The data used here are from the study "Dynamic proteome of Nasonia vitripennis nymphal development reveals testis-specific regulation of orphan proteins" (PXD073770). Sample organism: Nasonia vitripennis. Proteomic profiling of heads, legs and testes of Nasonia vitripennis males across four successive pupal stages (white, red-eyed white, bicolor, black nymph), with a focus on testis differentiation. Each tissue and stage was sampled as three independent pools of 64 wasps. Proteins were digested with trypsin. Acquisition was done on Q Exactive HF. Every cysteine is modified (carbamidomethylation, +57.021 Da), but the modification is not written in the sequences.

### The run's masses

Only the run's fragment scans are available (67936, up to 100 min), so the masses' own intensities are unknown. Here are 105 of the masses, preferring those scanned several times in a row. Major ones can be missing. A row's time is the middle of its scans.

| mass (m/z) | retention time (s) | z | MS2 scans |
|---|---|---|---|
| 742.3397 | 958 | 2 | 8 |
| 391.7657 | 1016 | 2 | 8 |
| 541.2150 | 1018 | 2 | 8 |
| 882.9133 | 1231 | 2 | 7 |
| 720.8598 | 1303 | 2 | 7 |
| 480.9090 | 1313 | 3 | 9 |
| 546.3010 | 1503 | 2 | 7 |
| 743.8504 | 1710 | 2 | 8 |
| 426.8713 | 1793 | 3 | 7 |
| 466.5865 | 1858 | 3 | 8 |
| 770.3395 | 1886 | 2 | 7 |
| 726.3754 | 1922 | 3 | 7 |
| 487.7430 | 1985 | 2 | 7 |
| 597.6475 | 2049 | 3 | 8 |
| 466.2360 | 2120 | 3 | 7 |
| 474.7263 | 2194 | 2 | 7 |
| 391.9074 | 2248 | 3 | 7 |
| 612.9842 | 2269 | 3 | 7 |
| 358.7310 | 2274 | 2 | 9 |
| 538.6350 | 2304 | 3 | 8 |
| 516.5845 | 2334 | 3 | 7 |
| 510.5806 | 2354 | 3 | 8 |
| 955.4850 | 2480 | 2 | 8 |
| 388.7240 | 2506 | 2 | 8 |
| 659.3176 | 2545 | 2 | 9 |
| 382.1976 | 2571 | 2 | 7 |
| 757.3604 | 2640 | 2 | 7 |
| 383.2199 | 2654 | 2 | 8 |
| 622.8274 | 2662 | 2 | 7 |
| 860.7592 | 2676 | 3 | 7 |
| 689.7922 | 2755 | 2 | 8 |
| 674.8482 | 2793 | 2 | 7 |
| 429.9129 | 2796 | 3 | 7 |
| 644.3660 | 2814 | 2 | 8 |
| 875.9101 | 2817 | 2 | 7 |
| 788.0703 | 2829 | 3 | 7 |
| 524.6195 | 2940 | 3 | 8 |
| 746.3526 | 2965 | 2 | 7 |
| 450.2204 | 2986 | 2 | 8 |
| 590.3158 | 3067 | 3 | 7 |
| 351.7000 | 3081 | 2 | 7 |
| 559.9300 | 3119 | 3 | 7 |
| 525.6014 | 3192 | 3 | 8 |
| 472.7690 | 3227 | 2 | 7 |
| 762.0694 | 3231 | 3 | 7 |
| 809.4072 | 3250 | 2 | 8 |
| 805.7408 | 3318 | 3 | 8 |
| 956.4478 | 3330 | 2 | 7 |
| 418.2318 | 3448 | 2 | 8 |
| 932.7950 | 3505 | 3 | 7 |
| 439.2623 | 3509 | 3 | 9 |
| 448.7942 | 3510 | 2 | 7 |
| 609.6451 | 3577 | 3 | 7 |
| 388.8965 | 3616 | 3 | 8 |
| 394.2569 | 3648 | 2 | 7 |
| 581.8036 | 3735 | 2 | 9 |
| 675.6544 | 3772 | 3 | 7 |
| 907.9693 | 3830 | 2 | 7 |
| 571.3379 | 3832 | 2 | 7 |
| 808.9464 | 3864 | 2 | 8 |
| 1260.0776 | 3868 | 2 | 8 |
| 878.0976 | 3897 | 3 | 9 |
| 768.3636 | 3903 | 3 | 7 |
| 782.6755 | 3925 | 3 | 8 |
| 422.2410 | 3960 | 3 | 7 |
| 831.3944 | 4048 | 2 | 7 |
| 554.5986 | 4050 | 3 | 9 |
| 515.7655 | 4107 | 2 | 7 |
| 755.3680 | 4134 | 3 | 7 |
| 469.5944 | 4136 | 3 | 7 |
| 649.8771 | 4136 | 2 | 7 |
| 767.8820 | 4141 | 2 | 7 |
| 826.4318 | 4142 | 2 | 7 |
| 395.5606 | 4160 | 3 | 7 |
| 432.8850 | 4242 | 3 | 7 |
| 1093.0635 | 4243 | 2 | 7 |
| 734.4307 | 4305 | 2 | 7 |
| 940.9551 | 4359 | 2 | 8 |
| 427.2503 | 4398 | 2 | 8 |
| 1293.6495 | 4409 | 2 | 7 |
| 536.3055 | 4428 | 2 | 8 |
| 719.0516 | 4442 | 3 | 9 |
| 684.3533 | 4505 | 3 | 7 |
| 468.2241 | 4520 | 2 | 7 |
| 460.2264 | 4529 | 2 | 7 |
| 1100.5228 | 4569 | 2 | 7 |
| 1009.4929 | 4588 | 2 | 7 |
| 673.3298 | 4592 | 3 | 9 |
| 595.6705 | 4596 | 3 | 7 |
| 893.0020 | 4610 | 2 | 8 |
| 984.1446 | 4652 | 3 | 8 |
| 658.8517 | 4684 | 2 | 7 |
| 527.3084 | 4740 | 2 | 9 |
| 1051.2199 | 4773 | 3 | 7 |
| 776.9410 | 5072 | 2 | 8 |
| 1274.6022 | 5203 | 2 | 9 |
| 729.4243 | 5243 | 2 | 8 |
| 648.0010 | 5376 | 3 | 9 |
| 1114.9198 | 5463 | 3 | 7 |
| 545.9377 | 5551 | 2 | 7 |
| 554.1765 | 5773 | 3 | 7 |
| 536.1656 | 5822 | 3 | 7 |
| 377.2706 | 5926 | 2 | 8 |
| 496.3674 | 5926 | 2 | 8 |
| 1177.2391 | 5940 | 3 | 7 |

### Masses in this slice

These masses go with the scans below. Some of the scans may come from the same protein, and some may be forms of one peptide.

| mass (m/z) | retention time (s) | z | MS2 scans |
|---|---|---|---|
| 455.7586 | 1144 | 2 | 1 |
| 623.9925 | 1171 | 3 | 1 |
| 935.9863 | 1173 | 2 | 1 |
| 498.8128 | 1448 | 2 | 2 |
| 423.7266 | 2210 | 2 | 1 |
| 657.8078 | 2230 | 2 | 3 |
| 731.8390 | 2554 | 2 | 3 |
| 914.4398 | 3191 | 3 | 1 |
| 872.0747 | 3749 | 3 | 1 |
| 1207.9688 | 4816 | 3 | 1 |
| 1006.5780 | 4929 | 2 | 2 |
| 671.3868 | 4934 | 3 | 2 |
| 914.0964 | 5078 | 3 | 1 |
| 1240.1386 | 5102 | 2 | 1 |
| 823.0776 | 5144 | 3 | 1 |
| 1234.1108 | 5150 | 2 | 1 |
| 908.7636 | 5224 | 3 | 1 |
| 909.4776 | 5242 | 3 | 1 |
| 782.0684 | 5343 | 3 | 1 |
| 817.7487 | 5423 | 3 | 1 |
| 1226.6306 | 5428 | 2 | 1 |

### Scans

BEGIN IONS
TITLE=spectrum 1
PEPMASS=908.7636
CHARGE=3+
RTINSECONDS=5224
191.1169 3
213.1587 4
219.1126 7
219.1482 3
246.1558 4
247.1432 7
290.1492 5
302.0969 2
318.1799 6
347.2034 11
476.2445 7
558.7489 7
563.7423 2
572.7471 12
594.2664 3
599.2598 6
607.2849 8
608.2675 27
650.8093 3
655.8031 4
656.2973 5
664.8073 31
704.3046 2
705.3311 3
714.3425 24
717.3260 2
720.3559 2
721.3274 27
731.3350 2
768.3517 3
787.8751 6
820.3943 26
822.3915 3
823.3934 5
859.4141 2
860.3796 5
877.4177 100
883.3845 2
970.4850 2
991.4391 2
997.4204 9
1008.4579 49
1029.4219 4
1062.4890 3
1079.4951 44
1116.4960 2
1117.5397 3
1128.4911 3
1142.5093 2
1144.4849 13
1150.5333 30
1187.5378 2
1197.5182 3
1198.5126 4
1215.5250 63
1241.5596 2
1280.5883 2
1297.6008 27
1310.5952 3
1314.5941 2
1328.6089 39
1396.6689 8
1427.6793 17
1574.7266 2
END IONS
Candidate sequences:
1) SVLDSHEDNFAIVFAAMGVNMETAR (confidence 0.99)
Fragment assignments: 246.1558 (y2); 347.2034 (y3); 476.2445 (y4); 607.2849 (y5); 721.3274 (y6); 820.3943 (y7); 877.4177 (y8); 1008.4579 (y9); 1079.4951 (y10); 1150.5333 (y11); 1297.6008 (y12); 1396.6689 (y13); 768.3517 (b7); 883.3845 (b8); 997.4204 (b9); 1144.4849 (b10); 572.7471 (b10(2+)); 1215.5250 (b11); 608.2675 (b11(2+)); 1328.6089 (b12); 664.8073 (b12(2+)); 1427.6793 (b13); 714.3425 (b13(2+)); 787.8751 (b14(2+)); 823.3934 (b15(2+)); 704.3046 (y6-NH3); 859.4141 (y8-H2O); 991.4391 (y9-NH3); 563.7423 (b10-H2O(2+)); 1197.5182 (b11-H2O); 599.2598 (b11-H2O(2+)); 1310.5952 (b12-H2O); 655.8031 (b12-H2O(2+)); 656.2973 (b12-NH3(2+)); 705.3311 (b13-H2O(2+)); 1116.4960 (b21-NH3(2+)); 1187.5378 (a11); 191.1169 (FA-CO internal); 213.1587 (VL internal); 219.1126 (FA internal); 219.1482 (VF-CO internal); 247.1432 (VF internal); 290.1492 (FAA internal); 318.1799 (VFA internal); 1198.5126 (b11-H2O isotope)

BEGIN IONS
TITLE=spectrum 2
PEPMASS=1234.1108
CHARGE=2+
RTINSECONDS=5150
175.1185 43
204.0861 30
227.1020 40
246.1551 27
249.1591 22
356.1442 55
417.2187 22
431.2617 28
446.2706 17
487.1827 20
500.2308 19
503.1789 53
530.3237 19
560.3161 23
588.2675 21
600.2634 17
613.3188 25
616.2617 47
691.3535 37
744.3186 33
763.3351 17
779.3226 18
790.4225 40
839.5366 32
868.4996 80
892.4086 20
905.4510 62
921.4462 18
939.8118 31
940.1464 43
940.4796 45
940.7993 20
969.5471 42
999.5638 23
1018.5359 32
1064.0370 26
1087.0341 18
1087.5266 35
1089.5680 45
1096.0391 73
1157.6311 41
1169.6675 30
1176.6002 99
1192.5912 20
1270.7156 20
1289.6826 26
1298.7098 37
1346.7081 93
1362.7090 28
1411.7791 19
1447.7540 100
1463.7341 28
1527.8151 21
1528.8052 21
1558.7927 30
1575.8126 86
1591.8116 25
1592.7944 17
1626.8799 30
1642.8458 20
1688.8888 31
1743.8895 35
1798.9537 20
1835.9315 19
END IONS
Candidate sequences:
1) IYPEEM[Oxidation]IQTGLSAIDVMNSIAR (confidence 0.99)
Fragment assignments: 175.1185 (y1); 246.1551 (y2); 446.2706 (y4); 560.3161 (y5); 691.3535 (y6); 790.4225 (y7); 905.4510 (y8); 1018.5359 (y9); 1089.5680 (y10); 1176.6002 (y11); 1289.6826 (y12); 1346.7081 (y13); 1447.7540 (y14); 1575.8126 (y15); 1688.8888 (y16); 1835.9315 (y17); 1096.0391 (y20(2+)); 779.3226 (b6); 892.4086 (b7); 1558.7927 (y15-NH3); 1064.0370 (y20-CH4SO(2+)); 1087.0341 (y20-H2O(2+)); 1087.5266 (y20-NH3(2+)); 249.1591 (a2); 227.1020 (PE internal); 356.1442 (PEE internal); 503.1789 (PEEM[Oxidation] internal); 616.2617 (PEEM[Oxidation]I internal); 744.3186 (PEEM[Oxidation]IQ internal)
Probable second peptide in the scan: LAEALTATASQLESLTPQLINAGR, charge 2, m/z 1234.67; its peaks: 417.2187 (y4); 868.4996 (y8); 969.5471 (y9); 1169.6675 (y11); 1298.7098 (y12); 1411.7791 (y13); 1626.8799 (y15); 1798.9537 (y17)

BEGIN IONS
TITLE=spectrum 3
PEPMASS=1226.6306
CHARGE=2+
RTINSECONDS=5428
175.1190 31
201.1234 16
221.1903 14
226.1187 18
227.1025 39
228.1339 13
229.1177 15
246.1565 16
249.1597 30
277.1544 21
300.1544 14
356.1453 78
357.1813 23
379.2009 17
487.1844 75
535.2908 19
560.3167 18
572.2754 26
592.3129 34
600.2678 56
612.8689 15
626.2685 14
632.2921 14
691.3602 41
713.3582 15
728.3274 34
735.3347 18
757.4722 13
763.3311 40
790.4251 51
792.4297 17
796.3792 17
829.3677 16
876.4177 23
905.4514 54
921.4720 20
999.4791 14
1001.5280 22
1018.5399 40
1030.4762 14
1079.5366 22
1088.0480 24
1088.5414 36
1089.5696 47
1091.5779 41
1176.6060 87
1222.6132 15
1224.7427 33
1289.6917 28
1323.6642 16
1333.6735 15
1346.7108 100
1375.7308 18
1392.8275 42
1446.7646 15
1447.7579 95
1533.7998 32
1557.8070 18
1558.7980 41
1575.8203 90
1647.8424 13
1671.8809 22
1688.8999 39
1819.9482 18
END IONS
Candidate sequences:
1) IYPEEMIQTGLSAIDVMNSIAR as its M+1 isotope (confidence 0.90)
Fragment assignments: 175.1190 (y1); 246.1565 (y2); 560.3167 (y5); 691.3602 (y6); 790.4251 (y7); 905.4514 (y8); 1018.5399 (y9); 1089.5696 (y10); 1176.6060 (y11); 1289.6917 (y12); 1346.7108 (y13); 1447.7579 (y14); 1575.8203 (y15); 1688.8999 (y16); 1819.9482 (y17); 1088.0480 (y20(2+)); 277.1544 (b2); 632.2921 (b5); 763.3311 (b6); 876.4177 (b7); 1557.8070 (y15-H2O); 1558.7980 (y15-NH3); 1671.8809 (y16-NH3); 1079.5366 (y20-NH3(2+)); 249.1597 (a2); 735.3347 (a6); 201.1234 (LS internal); 227.1025 (PE internal); 229.1177 (ID internal); 300.1544 (AID internal); 356.1453 (PEE internal); 487.1844 (PEEM internal); 600.2678 (PEEMI internal); 728.3274 (PEEMIQ internal); 1088.5414 (y20(2+) isotope)

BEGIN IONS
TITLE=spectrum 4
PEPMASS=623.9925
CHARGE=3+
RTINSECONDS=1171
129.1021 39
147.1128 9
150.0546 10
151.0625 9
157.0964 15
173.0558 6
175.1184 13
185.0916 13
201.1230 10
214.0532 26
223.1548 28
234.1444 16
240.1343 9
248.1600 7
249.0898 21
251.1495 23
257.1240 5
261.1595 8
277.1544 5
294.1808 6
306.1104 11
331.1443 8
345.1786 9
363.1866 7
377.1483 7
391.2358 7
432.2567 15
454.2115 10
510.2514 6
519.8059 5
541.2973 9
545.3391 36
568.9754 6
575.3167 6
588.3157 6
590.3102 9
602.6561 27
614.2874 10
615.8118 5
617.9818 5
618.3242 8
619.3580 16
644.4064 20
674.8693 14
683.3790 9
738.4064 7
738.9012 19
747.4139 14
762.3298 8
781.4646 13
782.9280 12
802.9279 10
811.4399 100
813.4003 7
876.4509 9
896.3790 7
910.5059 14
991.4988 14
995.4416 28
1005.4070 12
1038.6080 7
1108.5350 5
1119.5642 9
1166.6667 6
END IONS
Candidate sequences:
1) TM[Oxidation]GAQQAQKEHVLAVSR (confidence 0.99)
Fragment assignments: 175.1184 (y1); 432.2567 (y4); 545.3391 (y5); 644.4064 (y6); 781.4646 (y7); 391.2358 (y7(2+)); 910.5059 (y8); 1038.6080 (y9); 519.8059 (y9(2+)); 1166.6667 (y10); 619.3580 (y11(2+)); 683.3790 (y12(2+)); 747.4139 (y13(2+)); 782.9280 (y14(2+)); 811.4399 (y15(2+)); 541.2973 (y15(3+)); 590.3102 (y16(3+)); 249.0898 (b2); 306.1104 (b3); 377.1483 (b4); 575.3167 (y10-NH3(2+)); 674.8693 (y12-NH3(2+)); 738.4064 (y13-H2O(2+)); 738.9012 (y13-NH3(2+)); 802.9279 (y15-NH3(2+)); 876.4509 (y16-NH3(2+)); 185.0916 (b2-CH4SO); 602.6561 (precursor-CH4SO(3+)); 617.9818 (precursor-H2O(3+)); 257.1240 (QQ internal)

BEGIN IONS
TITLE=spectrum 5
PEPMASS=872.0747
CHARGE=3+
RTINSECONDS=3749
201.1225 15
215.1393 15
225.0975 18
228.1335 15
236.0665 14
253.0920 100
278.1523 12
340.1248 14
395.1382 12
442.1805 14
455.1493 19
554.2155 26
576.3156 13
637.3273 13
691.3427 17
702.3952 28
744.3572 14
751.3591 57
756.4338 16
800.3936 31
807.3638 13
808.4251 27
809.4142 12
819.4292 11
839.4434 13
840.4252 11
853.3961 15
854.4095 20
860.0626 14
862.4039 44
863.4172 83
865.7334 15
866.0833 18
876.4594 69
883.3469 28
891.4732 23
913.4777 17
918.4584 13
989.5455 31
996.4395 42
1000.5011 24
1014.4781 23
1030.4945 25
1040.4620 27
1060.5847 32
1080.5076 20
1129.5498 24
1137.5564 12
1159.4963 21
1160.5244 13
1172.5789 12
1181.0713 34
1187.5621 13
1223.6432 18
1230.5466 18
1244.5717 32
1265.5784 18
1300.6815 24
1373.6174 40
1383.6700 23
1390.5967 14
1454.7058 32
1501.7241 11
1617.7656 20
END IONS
Candidate sequences:
1) DHSDVSNQLYACYAIGKDVQAMK as its M+1 isotope (confidence 0.99)
Fragment assignments: 278.1523 (y2); 576.3156 (y5); 691.3427 (y6); 819.4292 (y7); 876.4594 (y8); 989.5455 (y9); 1060.5847 (y10); 1223.6432 (y11); 1383.6700 (y12); 1454.7058 (y13); 1617.7656 (y14); 1030.4945 (y18(2+)); 1137.5564 (y20(2+)); 1181.0713 (y21(2+)); 253.0920 (b2); 340.1248 (b3); 455.1493 (b4); 554.2155 (b5); 883.3469 (b8); 442.1805 (b8(2+)); 996.4395 (b9); 1159.4963 (b10); 1230.5466 (b11); 800.3936 (y14-H2O(2+)); 225.0975 (a2); 865.7334 (precursor-H2O(3+)); 228.1335 (VQ internal); 395.1382 (YAC internal)

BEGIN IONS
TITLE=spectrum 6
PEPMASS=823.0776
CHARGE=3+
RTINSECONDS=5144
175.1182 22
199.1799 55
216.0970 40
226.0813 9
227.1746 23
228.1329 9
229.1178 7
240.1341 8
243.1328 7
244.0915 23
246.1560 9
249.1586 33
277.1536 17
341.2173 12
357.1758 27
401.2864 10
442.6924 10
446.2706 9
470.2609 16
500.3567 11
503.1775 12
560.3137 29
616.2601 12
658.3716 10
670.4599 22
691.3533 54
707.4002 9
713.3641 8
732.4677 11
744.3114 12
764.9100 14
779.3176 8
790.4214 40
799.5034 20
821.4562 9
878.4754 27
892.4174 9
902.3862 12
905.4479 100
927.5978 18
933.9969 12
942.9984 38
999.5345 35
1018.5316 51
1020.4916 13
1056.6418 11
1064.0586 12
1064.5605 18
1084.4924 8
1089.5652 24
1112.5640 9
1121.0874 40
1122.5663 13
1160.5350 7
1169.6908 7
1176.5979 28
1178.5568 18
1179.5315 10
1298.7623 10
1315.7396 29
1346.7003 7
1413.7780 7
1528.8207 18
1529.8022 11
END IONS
Same neutral mass as scan 2, at another charge and at about the same time. Recurring here: that scan's y5, y6, y7, y8, y9, y10, y11 and y13.
Candidate sequences:
1) IYPEEM[Oxidation]IQTGLSAIDVMNSIAR (confidence 0.99)
Fragment assignments: 175.1182 (y1); 246.1560 (y2); 446.2706 (y4); 560.3137 (y5); 691.3533 (y6); 790.4214 (y7); 905.4479 (y8); 1018.5316 (y9); 1089.5652 (y10); 1176.5979 (y11); 1346.7003 (y13); 277.1536 (b2); 892.4174 (b7); 1160.5350 (b10-H2O); 249.1586 (a2); 503.1775 (PEEM[Oxidation] internal); 616.2601 (PEEM[Oxidation]I internal)
Probable second peptide in the scan: ILNELENIDDELEKEGIVIIR, charge 3, m/z 823.12; its peaks: 227.1746 (b2); 341.2173 (b3); 401.2864 (y3); 470.2609 (b4); 500.3567 (y4); 670.4599 (y6); 799.5034 (y7); 927.5978 (y8); 1056.6418 (y9); 1298.7623 (y11); 1528.8207 (y13)

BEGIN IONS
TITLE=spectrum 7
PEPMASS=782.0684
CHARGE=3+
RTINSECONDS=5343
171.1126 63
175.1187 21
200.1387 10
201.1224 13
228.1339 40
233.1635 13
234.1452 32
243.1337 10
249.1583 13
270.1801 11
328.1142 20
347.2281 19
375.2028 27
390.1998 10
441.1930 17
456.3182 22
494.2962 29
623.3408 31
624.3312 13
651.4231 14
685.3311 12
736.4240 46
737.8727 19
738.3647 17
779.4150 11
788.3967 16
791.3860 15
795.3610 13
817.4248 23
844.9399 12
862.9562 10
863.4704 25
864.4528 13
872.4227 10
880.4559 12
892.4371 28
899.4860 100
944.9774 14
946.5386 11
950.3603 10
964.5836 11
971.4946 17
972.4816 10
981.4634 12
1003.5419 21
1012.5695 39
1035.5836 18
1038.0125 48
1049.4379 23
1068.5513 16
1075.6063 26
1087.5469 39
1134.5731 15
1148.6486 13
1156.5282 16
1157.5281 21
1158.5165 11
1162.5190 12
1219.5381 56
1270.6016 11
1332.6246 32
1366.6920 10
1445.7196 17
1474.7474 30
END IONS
Candidate sequences:
1) AVVGEEALTPDDLLYLEFLSK plus a sodium ion in place of a proton (+21.982 Da), site not determined (confidence 0.90)
Fragment assignments: 234.1452 (y2); 347.2281 (y3); 494.2962 (y4); 623.3408 (y5); 736.4240 (y6); 899.4860 (y7); 1012.5695 (y8); 1474.7474 (y12); 737.8727 (y12(2+)); 788.3967 (y13(2+)); 844.9399 (y14(2+)); 880.4559 (y15(2+)); 944.9774 (y16(2+)); 1038.0125 (y18(2+)); 1087.5469 (y19(2+)); 171.1126 (b2); 270.1801 (b3); 1219.5381 (b12); 1332.6246 (b13); 1445.7196 (b14); 201.1224 (LS internal); 243.1337 (LE internal); 390.1998 (LEF internal)

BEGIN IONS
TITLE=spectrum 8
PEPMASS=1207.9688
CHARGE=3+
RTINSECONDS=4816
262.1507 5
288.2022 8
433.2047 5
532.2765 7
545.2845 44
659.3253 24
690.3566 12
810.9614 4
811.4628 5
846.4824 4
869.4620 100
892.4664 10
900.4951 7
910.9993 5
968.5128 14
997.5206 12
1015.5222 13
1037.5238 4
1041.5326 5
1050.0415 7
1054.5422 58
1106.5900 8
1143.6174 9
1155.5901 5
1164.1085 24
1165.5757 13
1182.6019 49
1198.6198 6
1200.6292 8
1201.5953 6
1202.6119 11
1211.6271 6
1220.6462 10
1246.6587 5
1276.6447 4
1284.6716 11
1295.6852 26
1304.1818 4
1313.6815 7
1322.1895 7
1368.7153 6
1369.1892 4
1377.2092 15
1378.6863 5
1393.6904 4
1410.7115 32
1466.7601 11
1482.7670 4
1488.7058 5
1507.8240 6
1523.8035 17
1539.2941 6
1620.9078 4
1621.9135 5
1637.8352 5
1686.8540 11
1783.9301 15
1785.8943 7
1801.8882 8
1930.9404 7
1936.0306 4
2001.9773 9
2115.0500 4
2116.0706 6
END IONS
Candidate sequences:
1) VFNGSGKPIDKGPPILAEDYLDIQGQPINPWSR (confidence 0.90)
Fragment assignments: 262.1507 (y2); 545.2845 (y4); 659.3253 (y5); 869.4620 (y7); 997.5206 (y8); 1054.5422 (y9); 1182.6019 (y10); 1295.6852 (y11); 1410.7115 (y12); 1523.8035 (y13); 1686.8540 (y14); 1801.8882 (y15); 1930.9404 (y16); 2001.9773 (y17); 2115.0500 (y18); 1211.6271 (y21(2+)); 1304.1818 (y23(2+)); 1466.7601 (y26(2+)); 690.3566 (b7); 900.4951 (b9); 1015.5222 (b10); 1143.6174 (b11); 1200.6292 (b12); 1507.8240 (b15); 1620.9078 (b16); 810.9614 (b16(2+)); 846.4824 (b17(2+)); 910.9993 (b18(2+)); 1936.0306 (b19); 968.5128 (b19(2+)); 1050.0415 (b20(2+)); 1106.5900 (b21(2+)); 1164.1085 (b22(2+)); 1220.6462 (b23(2+)); 1284.6716 (b24(2+)); 1377.2092 (b26(2+)); 1539.2941 (b29(2+)); 1037.5238 (y9-NH3); 1165.5757 (y10-NH3); 1393.6904 (y12-NH3); 1202.6119 (y21-H2O(2+)); 1041.5326 (b20-NH3(2+)); 1155.5901 (b22-NH3(2+)); 811.4628 (b16(2+) isotope); 1621.9135 (b16 isotope); 2116.0706 (y18 isotope)

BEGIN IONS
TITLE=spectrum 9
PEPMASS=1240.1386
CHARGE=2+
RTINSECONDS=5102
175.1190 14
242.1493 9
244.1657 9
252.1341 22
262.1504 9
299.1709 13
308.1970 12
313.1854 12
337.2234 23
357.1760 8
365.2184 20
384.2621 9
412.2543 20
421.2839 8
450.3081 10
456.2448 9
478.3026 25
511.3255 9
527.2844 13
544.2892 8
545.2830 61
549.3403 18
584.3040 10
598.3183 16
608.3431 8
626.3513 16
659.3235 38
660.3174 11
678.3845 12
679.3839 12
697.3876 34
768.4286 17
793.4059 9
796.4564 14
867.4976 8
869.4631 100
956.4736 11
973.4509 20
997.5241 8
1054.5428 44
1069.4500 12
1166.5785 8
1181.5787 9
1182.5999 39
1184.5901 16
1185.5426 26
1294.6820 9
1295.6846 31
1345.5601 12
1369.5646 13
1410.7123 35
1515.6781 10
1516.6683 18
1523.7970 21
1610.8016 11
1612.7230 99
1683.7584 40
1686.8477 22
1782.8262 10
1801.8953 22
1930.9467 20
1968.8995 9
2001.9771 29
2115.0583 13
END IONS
Against scan 8, this peptide measures about 1142.62 Da lighter. Shared peaks include that scan's y11, y12, y13, y14, y15, y16, y17 and y18. Shifted by that mass: scan 8's b19 to 793.4059 (b8 here).
Candidate sequences:
1) GPPILAEDYLDIQGQPINPWSR (confidence 0.99)
Fragment assignments: 175.1190 (y1); 262.1504 (y2); 545.2830 (y4); 659.3235 (y5); 869.4631 (y7); 997.5241 (y8); 1054.5428 (y9); 1182.5999 (y10); 1295.6846 (y11); 1410.7123 (y12); 1523.7970 (y13); 1686.8477 (y14); 1801.8953 (y15); 1930.9467 (y16); 2001.9771 (y17); 2115.0583 (y18); 252.1341 (b3); 365.2184 (b4); 478.3026 (b5); 549.3403 (b6); 678.3845 (b7); 793.4059 (b8); 956.4736 (b9); 1184.5901 (b11); 1610.8016 (b15); 1166.5785 (b11-H2O); 337.2234 (a4); 450.3081 (a5); 242.1493 (IQ internal); 299.1709 (IQG internal); 308.1970 (PPI internal); 357.1760 (DIQ internal); 421.2839 (PPIL internal)

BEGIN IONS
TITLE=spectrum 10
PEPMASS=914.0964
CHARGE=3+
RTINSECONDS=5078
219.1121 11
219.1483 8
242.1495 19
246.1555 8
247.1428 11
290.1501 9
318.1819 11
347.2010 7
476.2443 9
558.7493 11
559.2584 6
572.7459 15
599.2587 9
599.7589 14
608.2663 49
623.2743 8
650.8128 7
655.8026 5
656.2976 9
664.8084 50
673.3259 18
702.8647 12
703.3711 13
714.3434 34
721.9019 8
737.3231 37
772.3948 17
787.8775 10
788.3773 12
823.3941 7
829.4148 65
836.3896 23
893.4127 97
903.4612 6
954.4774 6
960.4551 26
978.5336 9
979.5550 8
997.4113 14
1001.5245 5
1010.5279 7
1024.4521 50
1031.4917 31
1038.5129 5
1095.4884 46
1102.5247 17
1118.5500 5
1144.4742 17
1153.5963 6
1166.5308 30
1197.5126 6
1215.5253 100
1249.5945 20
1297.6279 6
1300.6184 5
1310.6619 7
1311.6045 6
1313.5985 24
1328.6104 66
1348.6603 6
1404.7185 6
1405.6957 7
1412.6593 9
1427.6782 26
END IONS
Relative to scan 1, this peptide measures about 16.00 Da heavier. Shared peaks include scan 1's b12(2+), b13, b13(2+), b14(2+), b15(2+), y2, y3 and y4. Moved by the same mass: scan 1's y5 to 623.2743, y6 to 737.3231, y7 to 836.3896, y8 to 893.4127, y9 to 1024.4521.
Candidate sequences:
1) SVLDSHEDNFAIVFAAMGVNM[Oxidation]ETAR (confidence 0.99)
Fragment assignments: 246.1555 (y2); 347.2010 (y3); 476.2443 (y4); 623.2743 (y5); 737.3231 (y6); 836.3896 (y7); 893.4127 (y8); 1024.4521 (y9); 1095.4884 (y10); 1166.5308 (y11); 1313.5985 (y12); 1412.6593 (y13); 997.4113 (b9); 572.7459 (b10(2+)); 1215.5253 (b11); 608.2663 (b11(2+)); 1328.6104 (b12); 664.8084 (b12(2+)); 1427.6782 (b13); 714.3434 (b13(2+)); 787.8775 (b14(2+)); 823.3941 (b15(2+)); 673.3259 (y6-CH4SO); 772.3948 (y7-CH4SO); 829.4148 (y8-CH4SO); 960.4551 (y9-CH4SO); 1031.4917 (y10-CH4SO); 1102.5247 (y11-CH4SO); 1249.5945 (y12-CH4SO); 1348.6603 (y13-CH4SO); 1197.5126 (b11-H2O); 599.2587 (b11-H2O(2+)); 599.7589 (b11-NH3(2+)); 655.8026 (b12-H2O(2+)); 656.2976 (b12-NH3(2+)); 1300.6184 (a12); 219.1121 (FA internal); 219.1483 (VF-CO internal); 247.1428 (VF internal); 290.1501 (FAA internal); 318.1819 (VFA internal); 788.3773 (b14(2+) isotope)

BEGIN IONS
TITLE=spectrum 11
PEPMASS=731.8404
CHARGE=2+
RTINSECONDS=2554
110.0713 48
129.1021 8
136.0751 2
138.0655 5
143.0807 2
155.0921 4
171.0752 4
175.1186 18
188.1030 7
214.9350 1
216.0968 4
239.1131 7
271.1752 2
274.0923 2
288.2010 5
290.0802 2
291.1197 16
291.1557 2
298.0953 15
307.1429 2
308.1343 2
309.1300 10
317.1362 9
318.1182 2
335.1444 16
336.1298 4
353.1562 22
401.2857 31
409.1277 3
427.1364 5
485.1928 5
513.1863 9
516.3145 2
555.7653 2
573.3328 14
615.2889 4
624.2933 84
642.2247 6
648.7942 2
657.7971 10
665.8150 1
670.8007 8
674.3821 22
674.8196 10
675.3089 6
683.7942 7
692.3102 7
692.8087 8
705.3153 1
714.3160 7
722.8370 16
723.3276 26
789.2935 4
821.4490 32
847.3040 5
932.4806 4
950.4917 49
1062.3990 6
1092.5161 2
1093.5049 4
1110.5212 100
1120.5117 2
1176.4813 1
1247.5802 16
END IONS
Candidate sequences:
1) NTHCEFTGDILR (confidence 0.99)
Fragment assignments: 175.1186 (y1); 288.2010 (y2); 401.2857 (y3); 516.3145 (y4); 573.3328 (y5); 674.3821 (y6); 821.4490 (y7); 950.4917 (y8); 1110.5212 (y9); 555.7653 (y9(2+)); 1247.5802 (y10); 624.2933 (y10(2+)); 674.8196 (y11(2+)); 216.0968 (b2); 353.1562 (b3); 513.1863 (b4); 642.2247 (b5); 789.2935 (b6); 1062.3990 (b9); 271.1752 (y2-NH3); 932.4806 (y8-H2O); 1092.5161 (y9-H2O); 1093.5049 (y9-NH3); 615.2889 (y10-H2O(2+)); 665.8150 (y11-H2O(2+)); 335.1444 (b3-H2O); 336.1298 (b3-NH3); 188.1030 (a2); 485.1928 (a4); 722.8370 (precursor-H2O(2+)); 723.3276 (precursor-NH3(2+)); 239.1131 (TH internal); 290.0802 (CE internal); 298.0953 (HC internal); 409.1277 (HCE-H2O internal); 427.1364 (HCE internal); 110.0713 (imm. H)

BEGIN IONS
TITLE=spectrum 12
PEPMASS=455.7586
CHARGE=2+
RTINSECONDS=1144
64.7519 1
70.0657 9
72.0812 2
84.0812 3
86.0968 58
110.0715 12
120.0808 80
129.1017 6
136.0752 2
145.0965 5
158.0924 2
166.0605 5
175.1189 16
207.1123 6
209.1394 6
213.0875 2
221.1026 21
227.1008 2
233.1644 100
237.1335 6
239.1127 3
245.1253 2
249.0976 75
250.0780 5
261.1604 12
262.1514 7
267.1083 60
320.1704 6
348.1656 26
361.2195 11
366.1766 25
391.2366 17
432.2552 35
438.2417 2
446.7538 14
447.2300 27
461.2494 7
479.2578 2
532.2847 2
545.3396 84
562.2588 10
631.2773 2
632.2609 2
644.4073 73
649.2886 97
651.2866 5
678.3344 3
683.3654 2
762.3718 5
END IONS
Relative to scan 4, this peptide measures about 959.45 Da lighter. Recurring here: scan 4's y1, y4, y5, y6 and y7(2+).
Candidate sequences:
1) EHVLAVSR (confidence 0.99)
Fragment assignments: 175.1189 (y1); 262.1514 (y2); 361.2195 (y3); 432.2552 (y4); 545.3396 (y5); 644.4073 (y6); 391.2366 (y7(2+)); 267.1083 (b2); 366.1766 (b3); 479.2578 (b4); 158.0924 (y1-NH3); 245.1253 (y2-NH3); 249.0976 (b2-H2O); 348.1656 (b3-H2O); 461.2494 (b4-H2O); 532.2847 (b5-H2O); 239.1127 (a2); 446.7538 (precursor-H2O(2+)); 209.1394 (HV-CO internal); 237.1335 (HV internal); 72.0812 (imm. V); 86.0968 (imm. L/I); 110.0715 (imm. H)
Probable second peptide in the scan: FISDSNAR, charge 2, m/z 455.22; its peaks: 261.1604 (b2); 447.2300 (y4); 562.2588 (y5); 649.2886 (y6); 762.3718 (y7)

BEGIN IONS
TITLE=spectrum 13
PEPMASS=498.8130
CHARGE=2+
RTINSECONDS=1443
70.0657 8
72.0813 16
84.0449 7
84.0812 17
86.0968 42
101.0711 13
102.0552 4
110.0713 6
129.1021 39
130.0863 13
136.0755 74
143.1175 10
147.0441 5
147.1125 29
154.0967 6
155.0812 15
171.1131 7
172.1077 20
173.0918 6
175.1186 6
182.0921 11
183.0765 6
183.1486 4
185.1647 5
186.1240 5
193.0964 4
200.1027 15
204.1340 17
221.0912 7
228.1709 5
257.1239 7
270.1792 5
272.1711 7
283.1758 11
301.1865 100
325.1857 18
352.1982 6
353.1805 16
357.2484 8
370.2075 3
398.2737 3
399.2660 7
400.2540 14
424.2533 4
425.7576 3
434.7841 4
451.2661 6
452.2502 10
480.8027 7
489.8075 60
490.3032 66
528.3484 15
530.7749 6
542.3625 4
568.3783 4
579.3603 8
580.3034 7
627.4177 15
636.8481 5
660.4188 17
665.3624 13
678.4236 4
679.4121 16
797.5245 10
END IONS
Candidate sequences:
1) QAGLVKVPGK (confidence 0.99)
Fragment assignments: 147.1125 (y1); 204.1340 (y2); 301.1865 (y3); 400.2540 (y4); 528.3484 (y5); 627.4177 (y6); 797.5245 (y8); 399.2660 (y8(2+)); 434.7841 (y9(2+)); 200.1027 (b2); 257.1239 (b3); 370.2075 (b4); 425.7576 (b9(2+)); 129.1021 (y1-H2O); 130.0863 (y1-NH3); 186.1240 (y2-H2O); 283.1758 (y3-H2O); 182.0921 (b2-H2O); 183.0765 (b2-NH3); 352.1982 (b4-H2O); 353.1805 (b4-NH3); 451.2661 (b5-H2O); 452.2502 (b5-NH3); 579.3603 (b6-H2O); 678.4236 (b7-H2O); 679.4121 (b7-NH3); 101.0711 (a1); 172.1077 (a2); 489.8075 (precursor-H2O(2+)); 490.3032 (precursor-NH3(2+)); 143.1175 (GL-CO internal); 155.0812 (PG internal); 171.1131 (GL internal); 228.1709 (VK internal); 270.1792 (GLV internal); 398.2737 (GLVK internal); 70.0657 (imm. P); 72.0813 (imm. V); 84.0449 (imm. Q-NH3); 84.0812 (imm. K-NH3); 86.0968 (imm. L/I)

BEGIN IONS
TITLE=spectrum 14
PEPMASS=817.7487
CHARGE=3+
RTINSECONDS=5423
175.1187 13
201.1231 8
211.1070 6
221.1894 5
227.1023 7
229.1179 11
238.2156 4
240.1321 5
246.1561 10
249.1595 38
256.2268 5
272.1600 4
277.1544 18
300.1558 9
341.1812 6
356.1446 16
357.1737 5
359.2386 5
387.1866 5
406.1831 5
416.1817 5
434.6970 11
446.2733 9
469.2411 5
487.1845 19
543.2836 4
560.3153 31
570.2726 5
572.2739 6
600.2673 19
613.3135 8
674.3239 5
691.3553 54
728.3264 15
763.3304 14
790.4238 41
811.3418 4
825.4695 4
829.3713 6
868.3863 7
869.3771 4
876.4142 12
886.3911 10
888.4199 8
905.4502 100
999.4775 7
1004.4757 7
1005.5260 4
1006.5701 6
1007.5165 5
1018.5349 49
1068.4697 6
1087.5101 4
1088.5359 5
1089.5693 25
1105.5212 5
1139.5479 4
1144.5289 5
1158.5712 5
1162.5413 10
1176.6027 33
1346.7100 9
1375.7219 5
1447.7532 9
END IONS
Against scan 2, the neutral mass is about 15.98 Da lighter. Shared peaks include scan 2's y6, y7, y8, y9, y10, y11, y13 and y14. Shifted by that mass: that scan's b6 to 763.3304, b7 to 876.4142.
Candidate sequences:
1) IYPEEMIQTGLSAIDVMNSIAR (confidence 0.99)
Fragment assignments: 175.1187 (y1); 246.1561 (y2); 359.2386 (y3); 446.2733 (y4); 560.3153 (y5); 691.3553 (y6); 790.4238 (y7); 905.4502 (y8); 1018.5349 (y9); 1089.5693 (y10); 1176.6027 (y11); 1346.7100 (y13); 1447.7532 (y14); 277.1544 (b2); 763.3304 (b6); 876.4142 (b7); 1004.4757 (b8); 1105.5212 (b9); 1162.5413 (b10); 543.2836 (y5-NH3); 674.3239 (y6-NH3); 888.4199 (y8-NH3); 1087.5101 (b9-H2O); 1144.5289 (b10-H2O); 249.1595 (a2); 201.1231 (LS internal); 227.1023 (PE internal); 229.1179 (ID internal); 272.1600 (TGL internal); 300.1558 (AID internal); 356.1446 (PEE internal); 387.1866 (SAID internal); 487.1845 (PEEM internal); 600.2673 (PEEMI internal); 728.3264 (PEEMIQ internal)

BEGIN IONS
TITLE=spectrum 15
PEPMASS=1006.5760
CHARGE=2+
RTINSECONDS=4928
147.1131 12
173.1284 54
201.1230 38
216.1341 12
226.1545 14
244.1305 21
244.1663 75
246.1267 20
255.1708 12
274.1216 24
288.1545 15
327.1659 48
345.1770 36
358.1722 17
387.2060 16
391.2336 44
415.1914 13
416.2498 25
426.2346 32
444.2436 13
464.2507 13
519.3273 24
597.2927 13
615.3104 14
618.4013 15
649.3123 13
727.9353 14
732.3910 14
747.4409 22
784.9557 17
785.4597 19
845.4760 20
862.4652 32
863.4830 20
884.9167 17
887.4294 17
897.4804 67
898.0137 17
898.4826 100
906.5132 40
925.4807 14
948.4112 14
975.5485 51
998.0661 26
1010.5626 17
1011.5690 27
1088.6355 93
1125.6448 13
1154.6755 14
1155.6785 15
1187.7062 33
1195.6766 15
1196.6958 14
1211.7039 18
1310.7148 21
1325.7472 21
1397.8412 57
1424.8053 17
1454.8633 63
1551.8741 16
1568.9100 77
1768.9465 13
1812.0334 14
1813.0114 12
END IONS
Candidate sequences:
1) TVSGVNGPLVILDEVKFPK (confidence 0.99)
Fragment assignments: 147.1131 (y1); 244.1663 (y2); 391.2336 (y3); 519.3273 (y4); 618.4013 (y5); 747.4409 (y6); 862.4652 (y7); 975.5485 (y8); 1088.6355 (y9); 1187.7062 (y10); 1397.8412 (y12); 1454.8633 (y13); 727.9353 (y13(2+)); 1568.9100 (y14); 784.9557 (y14(2+)); 1812.0334 (y17); 906.5132 (y17(2+)); 201.1230 (b2); 288.1545 (b3); 345.1770 (b4); 444.2436 (b5); 615.3104 (b7); 226.1545 (y2-H2O); 1551.8741 (y14-NH3); 898.0137 (y17-NH3(2+)); 327.1659 (b4-H2O); 426.2346 (b5-H2O); 597.2927 (b7-H2O); 173.1284 (a2); 416.2498 (a5); 998.0661 (precursor-NH3(2+)); 244.1305 (VSG internal); 358.1722 (SGVN internal); 785.4597 (y14(2+) isotope)

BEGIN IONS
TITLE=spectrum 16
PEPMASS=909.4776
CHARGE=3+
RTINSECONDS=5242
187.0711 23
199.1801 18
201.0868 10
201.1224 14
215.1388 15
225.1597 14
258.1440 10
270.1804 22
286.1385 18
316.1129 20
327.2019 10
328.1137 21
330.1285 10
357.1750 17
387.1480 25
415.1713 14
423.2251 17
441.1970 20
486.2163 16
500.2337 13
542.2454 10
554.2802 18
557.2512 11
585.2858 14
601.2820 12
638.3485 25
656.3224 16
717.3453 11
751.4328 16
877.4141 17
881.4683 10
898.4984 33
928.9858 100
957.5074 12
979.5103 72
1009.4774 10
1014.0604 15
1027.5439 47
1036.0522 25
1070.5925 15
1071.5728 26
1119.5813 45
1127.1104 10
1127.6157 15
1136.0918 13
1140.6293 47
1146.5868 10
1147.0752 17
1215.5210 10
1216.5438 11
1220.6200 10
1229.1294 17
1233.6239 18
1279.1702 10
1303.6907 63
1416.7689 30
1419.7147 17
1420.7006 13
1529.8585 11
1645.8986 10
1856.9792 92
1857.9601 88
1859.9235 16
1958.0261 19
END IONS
Compared with scan 7, the neutral mass is about 382.23 Da heavier. Recurring here: scan 7's b3. Moved by the same mass, divided by the ion's charge: scan 7's y12 to 1856.9792 (y15 here), y12(2+) to 928.9858 (y15(2+) here), y13(2+) to 979.5103 (y16(2+) here), y14(2+) to 1036.0522 (y17(2+) here), y15(2+) to 1071.5728 (y18(2+) here).
Candidate sequences:
1) AVVGEEALTPDDLLYLEFLSKFEK (confidence 0.99)
Fragment assignments: 423.2251 (y3); 638.3485 (y5); 751.4328 (y6); 898.4984 (y7); 1027.5439 (y8); 1140.6293 (y9); 1303.6907 (y10); 1416.7689 (y11); 1529.8585 (y12); 1856.9792 (y15); 928.9858 (y15(2+)); 1958.0261 (y16); 979.5103 (y16(2+)); 1036.0522 (y17(2+)); 1071.5728 (y18(2+)); 1136.0918 (y19(2+)); 1229.1294 (y21(2+)); 270.1804 (b3); 327.2019 (b4); 585.2858 (b6); 656.3224 (b7); 258.1440 (y2-H2O); 881.4683 (y7-NH3); 1220.6200 (y21-NH3(2+)); 187.0711 (GE internal); 201.0868 (EA internal); 201.1224 (LS internal); 215.1388 (LT internal); 286.1385 (VGE internal); 316.1129 (GEE internal); 328.1137 (PDD internal); 330.1285 (EEA internal); 387.1480 (GEEA internal); 441.1970 (PDDL internal); 554.2802 (PDDLL internal); 717.3453 (PDDLLY internal)

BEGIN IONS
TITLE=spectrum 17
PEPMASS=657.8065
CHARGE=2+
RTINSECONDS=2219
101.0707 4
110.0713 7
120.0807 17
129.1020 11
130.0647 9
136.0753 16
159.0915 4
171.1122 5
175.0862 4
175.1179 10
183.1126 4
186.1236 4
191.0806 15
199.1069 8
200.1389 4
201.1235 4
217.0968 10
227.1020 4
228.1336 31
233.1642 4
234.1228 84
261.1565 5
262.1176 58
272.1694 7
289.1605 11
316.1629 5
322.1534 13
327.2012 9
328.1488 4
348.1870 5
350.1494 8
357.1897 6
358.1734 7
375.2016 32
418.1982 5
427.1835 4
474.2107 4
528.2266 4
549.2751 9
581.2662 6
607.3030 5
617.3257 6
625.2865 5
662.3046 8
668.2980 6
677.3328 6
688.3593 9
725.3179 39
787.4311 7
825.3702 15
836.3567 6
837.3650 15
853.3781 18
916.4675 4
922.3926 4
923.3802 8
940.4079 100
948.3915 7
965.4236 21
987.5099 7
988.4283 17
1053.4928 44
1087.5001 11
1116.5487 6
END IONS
Candidate sequences:
1) NFISQGSYENR (confidence 0.99)
Fragment assignments: 175.1179 (y1); 289.1605 (y2); 418.1982 (y3); 581.2662 (y4); 668.2980 (y5); 725.3179 (y6); 853.3781 (y7); 940.4079 (y8); 1053.4928 (y9); 262.1176 (b2); 375.2016 (b3); 836.3567 (y7-NH3); 922.3926 (y8-H2O); 923.3802 (y8-NH3); 357.1897 (b3-H2O); 358.1734 (b3-NH3); 234.1228 (a2); 183.1126 (IS-H2O internal); 201.1235 (IS internal); 101.0707 (imm. Q); 120.0807 (imm. F); 136.0753 (imm. Y)
Probable second peptide in the scan: INVYYNEASGGK, charge 2, m/z 657.82; its peaks: 228.1336 (b2); 261.1565 (y3); 327.2012 (b3); 348.1870 (y4); 662.3046 (y7); 825.3702 (y8); 988.4283 (y9); 1087.5001 (y10)

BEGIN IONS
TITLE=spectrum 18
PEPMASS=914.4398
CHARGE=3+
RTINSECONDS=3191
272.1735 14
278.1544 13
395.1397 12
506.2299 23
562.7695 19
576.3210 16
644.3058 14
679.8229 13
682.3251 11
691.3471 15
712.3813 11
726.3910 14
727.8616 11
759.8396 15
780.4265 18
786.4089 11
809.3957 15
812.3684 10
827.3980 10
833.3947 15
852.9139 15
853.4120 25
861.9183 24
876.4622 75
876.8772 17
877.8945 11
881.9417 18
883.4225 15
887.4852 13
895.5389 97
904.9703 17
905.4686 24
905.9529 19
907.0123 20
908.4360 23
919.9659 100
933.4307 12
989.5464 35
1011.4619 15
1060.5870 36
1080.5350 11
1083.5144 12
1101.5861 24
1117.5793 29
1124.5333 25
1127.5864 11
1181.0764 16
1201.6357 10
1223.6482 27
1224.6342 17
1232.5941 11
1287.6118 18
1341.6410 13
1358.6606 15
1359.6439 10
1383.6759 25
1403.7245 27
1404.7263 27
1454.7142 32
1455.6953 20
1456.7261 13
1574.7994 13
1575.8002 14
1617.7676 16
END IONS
Candidate sequences:
1) KDHSDVSNQLYACYAIGKDVQAMK (confidence 0.99)
Fragment assignments: 278.1544 (y2); 576.3210 (y5); 691.3471 (y6); 876.4622 (y8); 989.5464 (y9); 1060.5870 (y10); 1223.6482 (y11); 1383.6759 (y12); 1454.7142 (y13); 727.8616 (y13(2+)); 1617.7676 (y14); 809.3957 (y14(2+)); 1181.0764 (y21(2+)); 682.3251 (b6); 1011.4619 (b9); 506.2299 (b9(2+)); 1124.5333 (b10); 562.7695 (b10(2+)); 1287.6118 (b11); 644.3058 (b11(2+)); 679.8229 (b12(2+)); 759.8396 (b13(2+)); 876.8772 (b15(2+)); 933.4307 (b16(2+)); 1083.5144 (b19(2+)); 1232.5941 (b22(2+)); 908.4360 (precursor-H2O(3+)); 395.1397 (YAC internal)

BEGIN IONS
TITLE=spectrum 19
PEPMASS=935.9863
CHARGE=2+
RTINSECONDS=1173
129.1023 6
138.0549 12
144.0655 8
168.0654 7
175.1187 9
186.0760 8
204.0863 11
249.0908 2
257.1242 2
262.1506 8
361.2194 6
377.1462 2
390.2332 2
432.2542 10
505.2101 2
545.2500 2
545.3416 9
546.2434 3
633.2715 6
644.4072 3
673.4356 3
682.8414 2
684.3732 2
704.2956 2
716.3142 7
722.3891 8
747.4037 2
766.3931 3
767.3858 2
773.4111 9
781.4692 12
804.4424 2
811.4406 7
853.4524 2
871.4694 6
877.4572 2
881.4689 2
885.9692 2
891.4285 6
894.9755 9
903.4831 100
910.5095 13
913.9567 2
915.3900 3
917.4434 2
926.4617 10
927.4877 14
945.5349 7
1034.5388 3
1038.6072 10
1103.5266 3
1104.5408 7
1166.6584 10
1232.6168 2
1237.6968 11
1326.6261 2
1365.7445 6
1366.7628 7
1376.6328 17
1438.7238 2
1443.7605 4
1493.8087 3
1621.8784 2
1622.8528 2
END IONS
Candidate sequences:
1) TM[Oxidation]GAQQAQKEHVLAVSR as its M+1 isotope (confidence 0.99)
Fragment assignments: 175.1187 (y1); 262.1506 (y2); 361.2194 (y3); 432.2542 (y4); 545.3416 (y5); 644.4072 (y6); 781.4692 (y7); 910.5095 (y8); 1038.6072 (y9); 1166.6584 (y10); 1237.6968 (y11); 1365.7445 (y12); 1493.8087 (y13); 747.4037 (y13(2+)); 1621.8784 (y15); 811.4406 (y15(2+)); 249.0908 (b2); 377.1462 (b4); 505.2101 (b5); 633.2715 (b6); 704.2956 (b7); 545.2500 (b10(2+)); 1438.7238 (b13); 903.4831 (precursor-CH4SO(2+)); 926.4617 (precursor-H2O(2+)); 257.1242 (GAQ internal)

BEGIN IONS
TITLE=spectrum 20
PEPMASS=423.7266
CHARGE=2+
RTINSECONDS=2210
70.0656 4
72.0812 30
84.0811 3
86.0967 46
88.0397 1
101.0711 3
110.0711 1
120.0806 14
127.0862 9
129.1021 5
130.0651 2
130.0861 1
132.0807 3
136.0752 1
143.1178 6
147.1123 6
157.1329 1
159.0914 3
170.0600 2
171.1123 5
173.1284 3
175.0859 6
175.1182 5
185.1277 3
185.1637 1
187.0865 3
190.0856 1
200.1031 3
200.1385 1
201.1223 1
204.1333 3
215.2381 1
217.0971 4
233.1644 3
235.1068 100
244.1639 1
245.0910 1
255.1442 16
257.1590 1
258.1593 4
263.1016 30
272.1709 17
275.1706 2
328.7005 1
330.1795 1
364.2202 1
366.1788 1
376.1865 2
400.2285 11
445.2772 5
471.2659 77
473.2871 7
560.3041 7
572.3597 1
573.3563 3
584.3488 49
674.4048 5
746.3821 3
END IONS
Candidate sequences:
1) DFIAQPR (confidence 0.98)
Fragment assignments: 175.1182 (y1); 272.1709 (y2); 400.2285 (y3); 471.2659 (y4); 584.3488 (y5); 263.1016 (b2); 376.1865 (b3); 255.1442 (y2-NH3); 245.0910 (b2-H2O); 88.0397 (a1); 235.1068 (a2); 157.1329 (IA-CO internal); 185.1277 (IA internal); 200.1031 (AQ internal); 70.0656 (imm. P); 86.0967 (imm. L/I); 101.0711 (imm. Q); 120.0806 (imm. F)

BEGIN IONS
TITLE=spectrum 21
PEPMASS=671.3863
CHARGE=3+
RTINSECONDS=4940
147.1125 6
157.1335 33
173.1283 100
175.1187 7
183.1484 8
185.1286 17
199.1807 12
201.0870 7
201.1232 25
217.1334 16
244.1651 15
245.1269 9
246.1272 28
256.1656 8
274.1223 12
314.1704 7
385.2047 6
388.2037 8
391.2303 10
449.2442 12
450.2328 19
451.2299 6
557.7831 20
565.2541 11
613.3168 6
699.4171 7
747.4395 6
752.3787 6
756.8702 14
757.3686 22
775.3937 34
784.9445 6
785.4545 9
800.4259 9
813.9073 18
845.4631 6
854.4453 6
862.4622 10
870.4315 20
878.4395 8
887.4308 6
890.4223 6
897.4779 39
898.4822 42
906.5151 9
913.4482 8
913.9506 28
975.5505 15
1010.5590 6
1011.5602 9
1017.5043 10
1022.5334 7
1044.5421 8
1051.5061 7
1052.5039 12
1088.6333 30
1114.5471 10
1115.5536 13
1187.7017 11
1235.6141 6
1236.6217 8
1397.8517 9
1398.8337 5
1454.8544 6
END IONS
The same neutral mass as scan 15, at another charge and at about the same time. Recurring here: that scan's y3, y6, y7, y8, y9, y10, y13 and y17(2+).
Candidate sequences:
1) TVSGVNGPLVILDEVKFPK (confidence 0.99)
Fragment assignments: 147.1125 (y1); 244.1651 (y2); 391.2303 (y3); 747.4395 (y6); 862.4622 (y7); 975.5505 (y8); 1088.6333 (y9); 1187.7017 (y10); 699.4171 (y12(2+)); 1454.8544 (y13); 906.5151 (y17(2+)); 201.1232 (b2); 173.1283 (a2)

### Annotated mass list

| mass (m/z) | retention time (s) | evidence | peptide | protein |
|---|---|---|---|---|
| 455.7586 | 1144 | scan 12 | EHVLAVSR | Vacuolar proton pump subunit B (A0A7M7QG82) |
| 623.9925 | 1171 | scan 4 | TM[Oxidation]GAQQAQKEHVLAVSR | Vacuolar proton pump subunit B (A0A7M7QG82) |
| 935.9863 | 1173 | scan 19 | TM[Oxidation]GAQQAQKEHVLAVSR as its M+1 isotope | Vacuolar proton pump subunit B (A0A7M7QG82) |
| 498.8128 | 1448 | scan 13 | QAGLVKVPGK | Vacuolar proton pump subunit B (A0A7M7QG82) |
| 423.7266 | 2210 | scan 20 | DFIAQPR | Vacuolar proton pump subunit B (A0A7M7QG82) |
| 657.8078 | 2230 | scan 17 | NFISQGSYENR | Vacuolar proton pump subunit B (A0A7M7QG82) |
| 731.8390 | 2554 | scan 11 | NTHCEFTGDILR | Vacuolar proton pump subunit B (A0A7M7QG82) |
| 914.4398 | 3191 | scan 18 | KDHSDVSNQLYACYAIGKDVQAMK | Vacuolar proton pump subunit B (A0A7M7QG82) |
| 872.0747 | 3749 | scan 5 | DHSDVSNQLYACYAIGKDVQAMK as its M+1 isotope | Vacuolar proton pump subunit B (A0A7M7QG82) |
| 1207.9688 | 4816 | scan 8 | VFNGSGKPIDKGPPILAEDYLDIQGQPINPWSR | Vacuolar proton pump subunit B (A0A7M7QG82) |
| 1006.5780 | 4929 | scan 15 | TVSGVNGPLVILDEVKFPK | Vacuolar proton pump subunit B (A0A7M7QG82) |
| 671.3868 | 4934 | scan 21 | TVSGVNGPLVILDEVKFPK | Vacuolar proton pump subunit B (A0A7M7QG82) |
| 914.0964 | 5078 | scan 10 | SVLDSHEDNFAIVFAAMGVNM[Oxidation]ETAR | Vacuolar proton pump subunit B (A0A7M7QG82) |
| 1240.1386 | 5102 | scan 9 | GPPILAEDYLDIQGQPINPWSR | Vacuolar proton pump subunit B (A0A7M7QG82) |
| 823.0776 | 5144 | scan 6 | IYPEEM[Oxidation]IQTGLSAIDVMNSIAR | Vacuolar proton pump subunit B (A0A7M7QG82) |
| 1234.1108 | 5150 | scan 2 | IYPEEM[Oxidation]IQTGLSAIDVMNSIAR | Vacuolar proton pump subunit B (A0A7M7QG82) |
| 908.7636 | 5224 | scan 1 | SVLDSHEDNFAIVFAAMGVNMETAR | Vacuolar proton pump subunit B (A0A7M7QG82) |
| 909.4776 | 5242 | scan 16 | AVVGEEALTPDDLLYLEFLSKFEK | Vacuolar proton pump subunit B (A0A7M7QG82) |
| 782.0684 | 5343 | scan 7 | AVVGEEALTPDDLLYLEFLSK, carrying a sodium ion in place of a proton (+21.982 Da) at an undetermined site | Vacuolar proton pump subunit B (A0A7M7QG82) |
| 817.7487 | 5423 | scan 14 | IYPEEMIQTGLSAIDVMNSIAR | Vacuolar proton pump subunit B (A0A7M7QG82) |
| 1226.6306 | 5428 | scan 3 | IYPEEMIQTGLSAIDVMNSIAR as its M+1 isotope | Vacuolar proton pump subunit B (A0A7M7QG82) |

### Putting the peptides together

- Scans 1, 2, 3, 4, 5, 6, 7, 8, 9, 10, 11, 12, 13, 14, 15, 16, 17, 18, 19, 20 and 21: 15 peptides of Vacuolar proton pump subunit B (A0A7M7QG82). These scans cover residues 5-28, 33-51, 93-104, 115-169, 193-227 and 398-456 of its 495 residues.